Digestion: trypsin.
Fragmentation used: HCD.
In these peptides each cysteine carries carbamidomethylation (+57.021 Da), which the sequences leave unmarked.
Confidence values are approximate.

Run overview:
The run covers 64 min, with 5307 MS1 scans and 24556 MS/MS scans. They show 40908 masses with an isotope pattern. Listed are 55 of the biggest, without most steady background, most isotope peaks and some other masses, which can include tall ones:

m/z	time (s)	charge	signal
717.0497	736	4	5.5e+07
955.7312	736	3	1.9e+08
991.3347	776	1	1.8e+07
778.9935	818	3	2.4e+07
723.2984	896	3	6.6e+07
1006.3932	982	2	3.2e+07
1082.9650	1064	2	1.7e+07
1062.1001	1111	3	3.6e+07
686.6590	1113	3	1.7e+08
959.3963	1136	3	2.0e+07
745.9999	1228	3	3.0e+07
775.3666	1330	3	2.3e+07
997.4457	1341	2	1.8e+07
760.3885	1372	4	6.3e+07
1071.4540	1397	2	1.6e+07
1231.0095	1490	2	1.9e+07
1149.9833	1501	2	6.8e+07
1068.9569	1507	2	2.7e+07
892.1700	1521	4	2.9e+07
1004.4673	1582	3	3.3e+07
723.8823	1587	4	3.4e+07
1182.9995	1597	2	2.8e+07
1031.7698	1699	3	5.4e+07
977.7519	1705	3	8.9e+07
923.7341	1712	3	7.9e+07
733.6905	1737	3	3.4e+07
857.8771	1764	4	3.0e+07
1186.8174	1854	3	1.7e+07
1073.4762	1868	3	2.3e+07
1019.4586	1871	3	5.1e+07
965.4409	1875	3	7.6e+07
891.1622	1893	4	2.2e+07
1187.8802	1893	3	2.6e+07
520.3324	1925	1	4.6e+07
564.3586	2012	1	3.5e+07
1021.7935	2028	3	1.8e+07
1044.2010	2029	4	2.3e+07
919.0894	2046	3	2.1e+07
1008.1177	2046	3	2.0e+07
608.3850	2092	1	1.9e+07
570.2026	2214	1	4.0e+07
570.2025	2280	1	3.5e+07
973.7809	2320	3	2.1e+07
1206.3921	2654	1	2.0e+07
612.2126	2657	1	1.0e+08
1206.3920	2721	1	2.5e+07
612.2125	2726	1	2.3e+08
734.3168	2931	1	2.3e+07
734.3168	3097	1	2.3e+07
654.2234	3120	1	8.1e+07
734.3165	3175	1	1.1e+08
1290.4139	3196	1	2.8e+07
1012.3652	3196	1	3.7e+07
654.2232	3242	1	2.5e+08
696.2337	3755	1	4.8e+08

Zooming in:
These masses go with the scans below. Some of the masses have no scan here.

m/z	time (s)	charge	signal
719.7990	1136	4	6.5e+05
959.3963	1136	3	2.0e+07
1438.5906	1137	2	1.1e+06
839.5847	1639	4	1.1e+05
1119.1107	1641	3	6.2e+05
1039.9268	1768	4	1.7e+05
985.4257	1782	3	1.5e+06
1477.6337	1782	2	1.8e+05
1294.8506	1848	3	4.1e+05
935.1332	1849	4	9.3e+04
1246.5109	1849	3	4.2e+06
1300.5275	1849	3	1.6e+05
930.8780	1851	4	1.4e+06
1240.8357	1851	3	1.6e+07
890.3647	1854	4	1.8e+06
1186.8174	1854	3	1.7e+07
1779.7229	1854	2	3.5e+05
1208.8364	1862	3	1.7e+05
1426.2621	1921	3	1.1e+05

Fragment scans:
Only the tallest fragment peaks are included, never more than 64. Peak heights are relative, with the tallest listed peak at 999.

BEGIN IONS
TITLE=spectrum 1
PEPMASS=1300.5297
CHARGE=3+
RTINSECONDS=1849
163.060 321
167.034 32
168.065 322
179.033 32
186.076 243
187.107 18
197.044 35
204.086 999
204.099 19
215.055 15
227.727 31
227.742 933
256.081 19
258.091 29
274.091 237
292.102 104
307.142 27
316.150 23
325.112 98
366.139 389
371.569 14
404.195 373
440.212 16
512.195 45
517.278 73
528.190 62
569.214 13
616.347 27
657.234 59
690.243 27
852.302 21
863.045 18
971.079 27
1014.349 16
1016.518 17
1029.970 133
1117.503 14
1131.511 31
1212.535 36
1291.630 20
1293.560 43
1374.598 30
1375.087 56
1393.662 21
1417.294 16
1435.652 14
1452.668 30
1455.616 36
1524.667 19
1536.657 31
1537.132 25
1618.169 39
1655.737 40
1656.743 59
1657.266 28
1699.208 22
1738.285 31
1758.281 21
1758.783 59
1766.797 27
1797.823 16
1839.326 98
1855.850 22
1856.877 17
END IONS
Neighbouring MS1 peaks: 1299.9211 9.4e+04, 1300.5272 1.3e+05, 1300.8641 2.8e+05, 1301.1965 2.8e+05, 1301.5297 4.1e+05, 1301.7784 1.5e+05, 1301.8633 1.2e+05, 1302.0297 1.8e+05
ID: SVEFTSCNDTVVIPCK carrying about 2044 Da of N-glycan of unsettled composition
Est. probability: 0.90
Other possibilities: nothing close
Matched peaks: 204.086 = HexNAc oxonium, 366.139 = HexHexNAc oxonium, 404.195 = y3, 168.065 = HexNAc-2H2O oxonium, 186.076 = HexNAc-H2O oxonium, 274.091 = NeuAc-H2O oxonium, 1029.970 = Y1(2+), 292.102 = NeuAc oxonium, 517.278 = y4, 528.190 = Hex2HexNAc oxonium, 657.234 = HexHexNAcNeuAc oxonium, 512.195 = HexHexNAcFuc oxonium, 1293.560 = Y4(2+), 1212.535 = Y3(2+), 1131.511 = Y2(2+), 1374.598 = Y5(2+), 1452.668 = b13, 258.091 = int. PC, 307.142 = y2, 616.347 = y5, 316.150 = b3, 1855.850 = Y0, 187.107 = b2

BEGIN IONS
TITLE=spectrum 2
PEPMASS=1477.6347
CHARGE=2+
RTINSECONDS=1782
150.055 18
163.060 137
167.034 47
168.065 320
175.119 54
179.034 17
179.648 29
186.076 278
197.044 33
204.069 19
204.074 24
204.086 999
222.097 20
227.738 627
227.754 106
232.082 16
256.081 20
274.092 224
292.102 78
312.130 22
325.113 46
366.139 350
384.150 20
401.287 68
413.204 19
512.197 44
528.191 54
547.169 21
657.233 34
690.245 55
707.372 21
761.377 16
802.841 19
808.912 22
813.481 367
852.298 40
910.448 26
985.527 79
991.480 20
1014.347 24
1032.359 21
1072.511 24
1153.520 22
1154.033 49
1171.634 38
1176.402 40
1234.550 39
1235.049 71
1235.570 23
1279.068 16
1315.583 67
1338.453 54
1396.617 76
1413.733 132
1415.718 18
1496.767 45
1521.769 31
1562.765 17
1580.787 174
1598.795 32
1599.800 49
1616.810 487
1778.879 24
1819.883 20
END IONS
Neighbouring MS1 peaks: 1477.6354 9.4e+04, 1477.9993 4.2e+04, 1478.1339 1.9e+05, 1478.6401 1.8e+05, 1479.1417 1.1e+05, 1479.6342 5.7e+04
ID: NQSVGDPTVDLIR, glycosylated (about 1541 Da of glycan, composition uncertain)
Est. probability: 0.90
Other possibilities: nothing close
Matched peaks: 204.086 = HexNAc oxonium, 1616.810 = Y1, 813.481 = y7, 366.139 = HexHexNAc oxonium, 168.065 = HexNAc-2H2O oxonium, 186.076 = HexNAc-H2O oxonium, 1413.733 = Y0, 985.527 = y9, 401.287 = y3, 175.119 = y1, 528.191 = Hex2HexNAc oxonium, 1171.634 = y11, 910.448 = Y2(2+), 1072.511 = Y4(2+), 808.912 = Y1(2+), 1153.520 = Y5(2+), 312.130 = b3-H2O, 707.372 = Y0(2+), 991.480 = Y3(2+), 1819.883 = Y2, 413.204 = int. DPTV

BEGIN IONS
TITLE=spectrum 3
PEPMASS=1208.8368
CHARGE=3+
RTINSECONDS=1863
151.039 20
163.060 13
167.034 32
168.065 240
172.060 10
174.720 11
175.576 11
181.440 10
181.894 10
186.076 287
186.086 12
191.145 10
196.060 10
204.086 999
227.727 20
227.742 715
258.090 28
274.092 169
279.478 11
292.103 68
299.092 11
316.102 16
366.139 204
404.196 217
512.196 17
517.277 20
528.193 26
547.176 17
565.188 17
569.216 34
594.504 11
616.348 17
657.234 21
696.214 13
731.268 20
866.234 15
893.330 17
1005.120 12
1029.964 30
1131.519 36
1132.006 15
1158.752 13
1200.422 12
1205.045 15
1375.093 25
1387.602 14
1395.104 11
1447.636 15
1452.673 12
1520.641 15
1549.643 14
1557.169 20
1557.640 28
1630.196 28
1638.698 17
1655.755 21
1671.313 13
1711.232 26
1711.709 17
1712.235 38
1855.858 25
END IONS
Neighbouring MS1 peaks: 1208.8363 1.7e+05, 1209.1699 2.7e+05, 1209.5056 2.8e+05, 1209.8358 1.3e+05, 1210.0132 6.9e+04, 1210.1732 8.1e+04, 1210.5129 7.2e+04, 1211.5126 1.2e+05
ID: SVEFTSCNDTVVIPCK plus an N-glycan near 1769 Da; its composition is open
Est. probability: 0.90
Other possibilities: nothing close
Matched peaks: 204.086 = HexNAc oxonium, 186.076 = HexNAc-H2O oxonium, 168.065 = HexNAc-2H2O oxonium, 404.196 = y3, 366.139 = HexHexNAc oxonium, 1131.519 = Y2(2+), 1029.964 = Y1(2+), 258.090 = int. PC, 528.193 = Hex2HexNAc oxonium, 1855.858 = Y0, 517.277 = y4, 616.348 = y5, 512.196 = HexHexNAcFuc oxonium, 1452.673 = b13

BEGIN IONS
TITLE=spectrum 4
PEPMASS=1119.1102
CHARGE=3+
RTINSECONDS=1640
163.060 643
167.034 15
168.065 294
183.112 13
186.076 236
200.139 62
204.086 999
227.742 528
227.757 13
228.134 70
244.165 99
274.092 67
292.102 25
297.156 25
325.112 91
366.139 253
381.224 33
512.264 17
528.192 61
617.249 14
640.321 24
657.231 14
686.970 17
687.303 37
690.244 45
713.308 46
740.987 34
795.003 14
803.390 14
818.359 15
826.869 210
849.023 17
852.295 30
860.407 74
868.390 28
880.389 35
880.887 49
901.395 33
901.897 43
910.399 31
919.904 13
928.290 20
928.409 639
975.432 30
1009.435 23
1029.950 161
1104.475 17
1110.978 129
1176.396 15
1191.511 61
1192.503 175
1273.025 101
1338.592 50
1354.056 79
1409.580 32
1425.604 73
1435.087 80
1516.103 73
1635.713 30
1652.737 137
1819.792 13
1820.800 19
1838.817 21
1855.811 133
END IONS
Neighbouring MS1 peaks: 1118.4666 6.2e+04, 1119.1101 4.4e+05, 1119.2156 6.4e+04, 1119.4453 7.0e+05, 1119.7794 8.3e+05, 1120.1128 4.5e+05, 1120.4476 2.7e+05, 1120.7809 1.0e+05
ID: NLSFSEDGYQMHPK plus an N-glycan near 1703 Da; its composition is open
Est. probability: 0.90
Other possibilities: nothing close
Matched peaks: 204.086 = HexNAc oxonium, 928.409 = Y1(2+), 168.065 = HexNAc-2H2O oxonium, 366.139 = HexHexNAc oxonium, 186.076 = HexNAc-H2O oxonium, 826.869 = Y0(2+), 1029.950 = Y2(2+), 1652.737 = Y0, 1855.811 = Y1, 1110.978 = Y3(2+), 1273.025 = Y5(2+), 244.165 = y2, 860.407 = y7, 1425.604 = y12, 228.134 = b2, 200.139 = a2, 528.192 = Hex2HexNAc oxonium, 1191.511 = y10, 713.308 = y12(2+), 687.303 = Y2(3+) 13C, 740.987 = Y3(3+), 381.224 = y3, 1409.580 = b12, 975.432 = y8, 297.156 = b3-H2O, 640.321 = y5, 512.264 = y4, 686.970 = Y2(3+), 849.023 = Y5(3+), 1104.475 = y9, 803.390 = y6, 795.003 = Y4(3+)

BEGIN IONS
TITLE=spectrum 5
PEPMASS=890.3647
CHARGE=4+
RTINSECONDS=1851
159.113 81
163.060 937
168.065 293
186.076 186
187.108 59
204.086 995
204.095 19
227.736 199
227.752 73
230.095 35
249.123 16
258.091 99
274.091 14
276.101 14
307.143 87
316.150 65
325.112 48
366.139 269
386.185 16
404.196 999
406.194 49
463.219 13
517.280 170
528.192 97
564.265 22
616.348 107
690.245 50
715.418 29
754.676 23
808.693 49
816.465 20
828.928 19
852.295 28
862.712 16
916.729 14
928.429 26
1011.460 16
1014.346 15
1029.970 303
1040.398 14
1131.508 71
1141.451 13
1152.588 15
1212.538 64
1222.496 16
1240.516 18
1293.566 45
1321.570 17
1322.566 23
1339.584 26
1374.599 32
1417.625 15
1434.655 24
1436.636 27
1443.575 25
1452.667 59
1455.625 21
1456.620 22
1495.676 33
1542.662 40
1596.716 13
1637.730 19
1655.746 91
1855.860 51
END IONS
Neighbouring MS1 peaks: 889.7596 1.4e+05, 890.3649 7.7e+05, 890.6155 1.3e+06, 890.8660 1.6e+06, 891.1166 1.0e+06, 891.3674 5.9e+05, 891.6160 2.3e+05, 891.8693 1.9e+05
ID: SVEFTSCN[Glycan:HexNAc2Hex8]DTVVIPCK
Est. probability: 0.90
Other possibilities: nothing close
Matched peaks: 404.196 = y3, 204.086 = HexNAc oxonium, 1029.970 = Y1(2+), 168.065 = HexNAc-2H2O oxonium, 366.139 = HexHexNAc oxonium, 186.076 = HexNAc-H2O oxonium, 517.280 = y4, 616.348 = y5, 258.091 = int. PC, 528.192 = Hex2HexNAc oxonium, 307.143 = y2, 159.113 = a2, 1131.508 = Y2(2+), 316.150 = b3, 1212.538 = Y3(2+), 187.108 = b2, 1452.667 = b13, 1855.860 = Y0, 808.693 = Y3(3+), 1293.566 = Y4(2+), 230.095 = int. PC-CO, 1374.599 = Y5(2+), 715.418 = y6, 1339.584 = b12, 928.429 = Y0(2+), 1434.655 = b13-H2O, 1322.566 = b12-NH3, 754.676 = Y2(3+), 564.265 = b5, 816.465 = y7, 1240.516 = b11, 1321.570 = b12-H2O, 862.712 = Y4(3+), 249.123 = int. FT, 386.185 = y3-H2O, 1222.496 = b11-H2O, 916.729 = Y5(3+), 1040.398 = b9, 463.219 = b4, 1141.451 = b10

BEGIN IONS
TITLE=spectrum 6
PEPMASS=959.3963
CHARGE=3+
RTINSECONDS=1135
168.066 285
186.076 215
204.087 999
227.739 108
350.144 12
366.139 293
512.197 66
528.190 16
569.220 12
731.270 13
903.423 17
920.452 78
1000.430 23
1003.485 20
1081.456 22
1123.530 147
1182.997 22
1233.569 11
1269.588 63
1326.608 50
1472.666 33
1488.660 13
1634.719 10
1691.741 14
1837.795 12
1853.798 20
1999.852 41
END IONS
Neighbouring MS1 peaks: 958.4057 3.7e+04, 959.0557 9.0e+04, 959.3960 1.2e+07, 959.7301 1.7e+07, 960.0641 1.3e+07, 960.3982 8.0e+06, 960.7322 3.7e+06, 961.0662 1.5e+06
ID: no confident match

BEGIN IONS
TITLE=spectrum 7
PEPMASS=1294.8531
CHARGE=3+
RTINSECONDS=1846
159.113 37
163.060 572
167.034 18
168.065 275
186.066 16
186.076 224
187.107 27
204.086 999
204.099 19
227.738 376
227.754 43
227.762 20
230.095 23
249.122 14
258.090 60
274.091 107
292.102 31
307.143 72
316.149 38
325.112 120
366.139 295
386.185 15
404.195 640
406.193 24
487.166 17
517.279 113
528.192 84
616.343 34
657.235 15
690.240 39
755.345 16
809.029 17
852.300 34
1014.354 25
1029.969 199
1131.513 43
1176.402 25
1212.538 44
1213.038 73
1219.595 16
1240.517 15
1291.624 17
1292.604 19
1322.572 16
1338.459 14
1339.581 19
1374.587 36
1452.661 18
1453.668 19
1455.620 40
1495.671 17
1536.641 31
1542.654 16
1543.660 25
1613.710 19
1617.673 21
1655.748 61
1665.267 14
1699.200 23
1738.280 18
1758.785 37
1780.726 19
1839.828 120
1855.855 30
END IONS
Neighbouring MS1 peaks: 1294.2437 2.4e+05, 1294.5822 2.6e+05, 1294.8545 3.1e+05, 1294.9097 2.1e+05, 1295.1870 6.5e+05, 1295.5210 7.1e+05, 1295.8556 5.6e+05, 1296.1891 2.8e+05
ID: SVEFTSCNDTVVIPCK with an N-glycan of about 2027 Da, composition not settled
Est. probability: 0.90
Other possibilities: nothing close
Matched peaks: 204.086 = HexNAc oxonium, 404.195 = y3, 366.139 = HexHexNAc oxonium, 168.065 = HexNAc-2H2O oxonium, 186.076 = HexNAc-H2O oxonium, 1029.969 = Y1(2+), 517.279 = y4, 528.192 = Hex2HexNAc oxonium, 1213.038 = Y3(2+) 13C, 307.143 = y2, 258.090 = int. PC, 1212.538 = Y3(2+), 1131.513 = Y2(2+), 316.149 = b3, 159.113 = a2, 1374.587 = Y5(2+), 616.343 = y5, 1855.855 = Y0, 187.107 = b2, 230.095 = int. PC-CO, 1339.581 = b12, 1453.668 = b13 13C, 1292.604 = y11, 1452.661 = b13, 1240.517 = b11, 386.185 = y3-H2O, 249.122 = int. FT

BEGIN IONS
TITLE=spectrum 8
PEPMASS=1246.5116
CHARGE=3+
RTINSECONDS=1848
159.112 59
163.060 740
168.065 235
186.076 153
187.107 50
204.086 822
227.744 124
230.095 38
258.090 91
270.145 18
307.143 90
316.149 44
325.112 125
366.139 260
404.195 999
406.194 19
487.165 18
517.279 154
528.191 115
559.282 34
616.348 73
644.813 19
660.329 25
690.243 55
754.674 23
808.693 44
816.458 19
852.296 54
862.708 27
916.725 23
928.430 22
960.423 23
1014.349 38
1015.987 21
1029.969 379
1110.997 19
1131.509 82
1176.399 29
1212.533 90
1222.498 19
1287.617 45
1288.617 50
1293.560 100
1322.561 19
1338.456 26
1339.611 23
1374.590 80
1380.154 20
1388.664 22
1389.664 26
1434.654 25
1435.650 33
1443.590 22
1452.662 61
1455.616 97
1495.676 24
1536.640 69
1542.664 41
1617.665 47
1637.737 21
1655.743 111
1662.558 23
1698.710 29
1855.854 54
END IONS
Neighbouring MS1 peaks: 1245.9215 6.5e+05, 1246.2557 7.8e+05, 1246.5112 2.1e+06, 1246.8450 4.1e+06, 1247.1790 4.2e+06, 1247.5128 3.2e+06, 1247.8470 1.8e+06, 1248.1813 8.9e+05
ID: SVEFTSCNDTVVIPCK, glycosylated (about 1882 Da of glycan, composition uncertain)
Est. probability: 0.90
Other possibilities: nothing close
Matched peaks: 404.195 = y3, 204.086 = HexNAc oxonium, 1029.969 = Y1(2+), 366.139 = HexHexNAc oxonium, 168.065 = HexNAc-2H2O oxonium, 517.279 = y4, 186.076 = HexNAc-H2O oxonium, 528.191 = Hex2HexNAc oxonium, 1293.560 = Y4(2+), 258.090 = int. PC, 307.143 = y2, 1212.533 = Y3(2+), 1131.509 = Y2(2+), 1374.590 = Y5(2+), 616.348 = y5, 1452.662 = b13, 159.112 = a2, 1855.854 = Y0, 187.107 = b2, 316.149 = b3, 808.693 = Y3(3+), 230.095 = int. PC-CO, 1435.650 = b13-NH3, 862.708 = Y4(3+), 1434.654 = b13-H2O, 916.725 = Y5(3+), 754.674 = Y2(3+), 928.430 = Y0(2+), 1222.498 = b11-H2O, 1322.561 = b12-NH3, 816.458 = y7

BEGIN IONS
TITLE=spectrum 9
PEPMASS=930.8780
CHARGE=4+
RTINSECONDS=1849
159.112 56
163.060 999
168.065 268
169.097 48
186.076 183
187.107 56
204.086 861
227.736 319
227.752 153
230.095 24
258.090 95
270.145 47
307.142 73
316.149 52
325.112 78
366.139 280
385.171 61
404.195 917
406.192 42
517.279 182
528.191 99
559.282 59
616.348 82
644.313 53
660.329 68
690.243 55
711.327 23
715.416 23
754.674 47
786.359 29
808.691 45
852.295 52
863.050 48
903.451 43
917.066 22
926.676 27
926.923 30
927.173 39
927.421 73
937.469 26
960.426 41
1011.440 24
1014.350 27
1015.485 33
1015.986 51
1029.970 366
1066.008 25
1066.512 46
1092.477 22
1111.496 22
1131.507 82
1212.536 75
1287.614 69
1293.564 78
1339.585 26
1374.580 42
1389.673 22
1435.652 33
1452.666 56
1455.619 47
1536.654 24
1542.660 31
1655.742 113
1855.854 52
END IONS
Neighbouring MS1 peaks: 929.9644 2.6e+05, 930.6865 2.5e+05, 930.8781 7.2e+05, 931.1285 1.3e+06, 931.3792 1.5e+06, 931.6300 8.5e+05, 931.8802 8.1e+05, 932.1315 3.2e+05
ID: SVEFTSCN[Glycan:HexNAc2Hex9]DTVVIPCK
Est. probability: 0.90
Other possibilities: nothing close
Matched peaks: 404.195 = y3, 204.086 = HexNAc oxonium, 1029.970 = Y1(2+), 366.139 = HexHexNAc oxonium, 168.065 = HexNAc-2H2O oxonium, 186.076 = HexNAc-H2O oxonium, 517.279 = y4, 528.191 = Hex2HexNAc oxonium, 258.090 = int. PC, 616.348 = y5, 1131.507 = Y2(2+), 1293.564 = Y4(2+), 1212.536 = Y3(2+), 307.142 = y2, 159.112 = a2, 187.107 = b2, 1452.666 = b13, 1855.854 = Y0, 316.149 = b3, 169.097 = b2-H2O, 754.674 = Y2(3+), 808.691 = Y3(3+), 1374.580 = Y5(2+), 1339.585 = b12, 230.095 = int. PC-CO, 715.416 = y6

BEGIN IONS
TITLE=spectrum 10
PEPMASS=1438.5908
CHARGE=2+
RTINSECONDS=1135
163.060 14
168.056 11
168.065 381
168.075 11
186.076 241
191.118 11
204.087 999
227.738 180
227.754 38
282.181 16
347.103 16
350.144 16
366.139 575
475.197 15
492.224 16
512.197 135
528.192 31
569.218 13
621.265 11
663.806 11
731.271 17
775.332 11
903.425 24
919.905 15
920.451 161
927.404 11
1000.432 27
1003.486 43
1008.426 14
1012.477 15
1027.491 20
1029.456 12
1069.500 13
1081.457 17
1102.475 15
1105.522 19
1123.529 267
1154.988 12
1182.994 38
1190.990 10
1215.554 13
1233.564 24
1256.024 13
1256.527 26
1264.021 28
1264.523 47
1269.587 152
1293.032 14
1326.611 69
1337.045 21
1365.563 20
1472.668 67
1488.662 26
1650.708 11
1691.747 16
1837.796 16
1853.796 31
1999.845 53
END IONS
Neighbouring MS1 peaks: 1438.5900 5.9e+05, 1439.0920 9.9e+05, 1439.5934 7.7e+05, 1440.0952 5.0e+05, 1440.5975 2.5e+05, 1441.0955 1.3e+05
ID: LSVECANK plus an N-glycan near 1956 Da; its composition is open
Est. probability: 0.90
Other possibilities: nothing close
Matched peaks: 204.087 = HexNAc oxonium, 366.139 = HexHexNAc oxonium, 168.065 = HexNAc-2H2O oxonium, 1123.529 = Y1, 186.076 = HexNAc-H2O oxonium, 920.451 = Y0, 1269.587 = Y1+Fuc, 512.197 = HexHexNAcFuc oxonium, 1326.611 = Y2, 1472.668 = Y2+Fuc, 528.192 = Hex2HexNAc oxonium, 1488.662 = Y3, 282.181 = b3-H2O, 492.224 = y4, 475.197 = y4-NH3, 1650.708 = Y4, 663.806 = Y2(2+), 621.265 = y5

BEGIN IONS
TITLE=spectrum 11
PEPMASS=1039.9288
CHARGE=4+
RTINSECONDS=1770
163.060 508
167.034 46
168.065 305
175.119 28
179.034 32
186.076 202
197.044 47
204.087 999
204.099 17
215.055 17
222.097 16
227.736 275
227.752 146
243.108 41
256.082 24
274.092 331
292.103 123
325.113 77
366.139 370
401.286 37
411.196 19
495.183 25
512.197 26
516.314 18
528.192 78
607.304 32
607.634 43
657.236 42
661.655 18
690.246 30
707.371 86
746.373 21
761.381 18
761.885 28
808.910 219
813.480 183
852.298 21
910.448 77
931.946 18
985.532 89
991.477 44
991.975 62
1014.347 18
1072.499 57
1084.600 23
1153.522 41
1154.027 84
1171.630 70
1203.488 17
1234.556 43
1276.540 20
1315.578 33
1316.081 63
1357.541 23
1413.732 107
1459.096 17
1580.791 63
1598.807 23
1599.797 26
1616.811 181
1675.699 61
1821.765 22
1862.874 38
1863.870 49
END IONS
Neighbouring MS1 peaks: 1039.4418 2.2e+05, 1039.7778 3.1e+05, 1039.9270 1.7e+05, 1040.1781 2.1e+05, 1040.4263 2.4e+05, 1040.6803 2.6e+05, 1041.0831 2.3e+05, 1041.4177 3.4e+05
ID: NQSVGDPTVDLIR with an N-glycan of about 2741 Da, composition not settled, taking the precursor as the M+2 isotope peak
Est. probability: 0.90
Other possibilities: nothing close
Matched peaks: 204.087 = HexNAc oxonium, 366.139 = HexHexNAc oxonium, 274.092 = NeuAc-H2O oxonium, 168.065 = HexNAc-2H2O oxonium, 808.910 = Y1(2+), 186.076 = HexNAc-H2O oxonium, 813.480 = y7, 1616.811 = Y1, 292.103 = NeuAc oxonium, 1413.732 = Y0, 985.532 = y9, 707.371 = Y0(2+), 1154.027 = Y5(2+) 13C, 528.192 = Hex2HexNAc oxonium, 910.448 = Y2(2+), 1171.630 = y11, 991.975 = Y3(2+) 13C, 1072.499 = Y4(2+), 991.477 = Y3(2+), 607.634 = Y2(3+) 13C, 657.236 = HexHexNAcNeuAc oxonium, 1153.522 = Y5(2+), 243.108 = b2, 401.286 = y3, 607.304 = Y2(3+), 175.119 = y1, 512.197 = HexHexNAcFuc oxonium, 1084.600 = y10, 411.196 = b4-H2O, 516.314 = y4

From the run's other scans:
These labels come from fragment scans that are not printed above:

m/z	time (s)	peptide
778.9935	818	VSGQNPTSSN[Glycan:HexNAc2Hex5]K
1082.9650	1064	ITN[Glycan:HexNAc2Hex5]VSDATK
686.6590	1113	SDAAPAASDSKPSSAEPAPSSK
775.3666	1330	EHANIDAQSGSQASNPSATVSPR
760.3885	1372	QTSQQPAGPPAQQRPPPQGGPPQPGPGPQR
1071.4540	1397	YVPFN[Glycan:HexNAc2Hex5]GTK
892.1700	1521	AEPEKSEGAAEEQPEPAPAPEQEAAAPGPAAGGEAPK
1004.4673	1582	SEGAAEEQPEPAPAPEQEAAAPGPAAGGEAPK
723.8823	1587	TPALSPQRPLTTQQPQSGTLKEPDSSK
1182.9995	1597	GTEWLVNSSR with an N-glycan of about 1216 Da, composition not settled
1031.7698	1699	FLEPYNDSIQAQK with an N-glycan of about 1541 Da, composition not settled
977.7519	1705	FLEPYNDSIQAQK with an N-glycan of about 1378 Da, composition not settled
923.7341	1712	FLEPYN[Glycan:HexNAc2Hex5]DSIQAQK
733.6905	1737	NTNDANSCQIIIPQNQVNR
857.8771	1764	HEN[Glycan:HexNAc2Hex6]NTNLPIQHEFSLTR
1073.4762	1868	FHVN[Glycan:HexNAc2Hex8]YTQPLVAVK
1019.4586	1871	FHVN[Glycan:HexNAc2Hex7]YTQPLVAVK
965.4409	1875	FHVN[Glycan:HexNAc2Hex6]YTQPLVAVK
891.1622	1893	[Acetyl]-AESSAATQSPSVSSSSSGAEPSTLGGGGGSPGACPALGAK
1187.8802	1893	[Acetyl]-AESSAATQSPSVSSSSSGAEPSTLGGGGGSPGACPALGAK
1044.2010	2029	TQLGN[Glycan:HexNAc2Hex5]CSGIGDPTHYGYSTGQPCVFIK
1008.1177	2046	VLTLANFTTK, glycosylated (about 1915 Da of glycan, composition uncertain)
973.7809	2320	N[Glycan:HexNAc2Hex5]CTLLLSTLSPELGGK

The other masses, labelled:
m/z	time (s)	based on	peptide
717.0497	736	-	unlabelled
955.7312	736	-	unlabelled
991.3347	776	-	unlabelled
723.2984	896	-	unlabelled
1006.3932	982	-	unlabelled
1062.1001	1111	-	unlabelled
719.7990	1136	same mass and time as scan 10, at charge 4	LSVECANK plus an N-glycan near 1956 Da; its composition is open
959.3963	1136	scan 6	unlabelled
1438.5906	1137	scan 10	LSVECANK, glycosylated (about 1956 Da of glycan, composition uncertain)
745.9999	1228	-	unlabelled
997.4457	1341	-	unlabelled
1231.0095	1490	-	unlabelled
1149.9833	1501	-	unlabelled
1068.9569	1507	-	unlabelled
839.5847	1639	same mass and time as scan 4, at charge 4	NLSFSEDGYQMHPK with an N-glycan of about 1703 Da, composition not settled
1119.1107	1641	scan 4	NLSFSEDGYQMHPK with an N-glycan of about 1703 Da, composition not settled
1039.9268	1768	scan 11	NQSVGDPTVDLIR carrying about 2741 Da of N-glycan of unsettled composition, taking the precursor as the M+2 isotope peak
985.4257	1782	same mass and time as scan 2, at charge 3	NQSVGDPTVDLIR carrying about 1541 Da of N-glycan of unsettled composition
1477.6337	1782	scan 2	NQSVGDPTVDLIR, glycosylated (about 1541 Da of glycan, composition uncertain)
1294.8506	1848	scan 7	SVEFTSCNDTVVIPCK with an N-glycan of about 2027 Da, composition not settled
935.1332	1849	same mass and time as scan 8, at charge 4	SVEFTSCNDTVVIPCK plus an N-glycan near 1882 Da; its composition is open
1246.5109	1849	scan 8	SVEFTSCNDTVVIPCK carrying about 1882 Da of N-glycan of unsettled composition
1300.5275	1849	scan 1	SVEFTSCNDTVVIPCK carrying about 2044 Da of N-glycan of unsettled composition
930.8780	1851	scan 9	SVEFTSCN[Glycan:HexNAc2Hex9]DTVVIPCK
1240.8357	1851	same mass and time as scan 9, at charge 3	SVEFTSCN[Glycan:HexNAc2Hex9]DTVVIPCK
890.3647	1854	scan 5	SVEFTSCN[Glycan:HexNAc2Hex8]DTVVIPCK
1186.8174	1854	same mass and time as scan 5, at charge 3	SVEFTSCN[Glycan:HexNAc2Hex8]DTVVIPCK
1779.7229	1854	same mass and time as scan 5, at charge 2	SVEFTSCN[Glycan:HexNAc2Hex8]DTVVIPCK
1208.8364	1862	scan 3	SVEFTSCNDTVVIPCK plus an N-glycan near 1769 Da; its composition is open
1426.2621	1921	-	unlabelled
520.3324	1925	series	likely an ethoxylated polymer, one of a series 44.026 Da apart in neutral mass
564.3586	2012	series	likely an ethoxylated polymer, one of a series 44.026 Da apart in neutral mass
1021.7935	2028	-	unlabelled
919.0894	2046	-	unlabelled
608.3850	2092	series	likely an ethoxylated polymer, one of a series 44.026 Da apart in neutral mass
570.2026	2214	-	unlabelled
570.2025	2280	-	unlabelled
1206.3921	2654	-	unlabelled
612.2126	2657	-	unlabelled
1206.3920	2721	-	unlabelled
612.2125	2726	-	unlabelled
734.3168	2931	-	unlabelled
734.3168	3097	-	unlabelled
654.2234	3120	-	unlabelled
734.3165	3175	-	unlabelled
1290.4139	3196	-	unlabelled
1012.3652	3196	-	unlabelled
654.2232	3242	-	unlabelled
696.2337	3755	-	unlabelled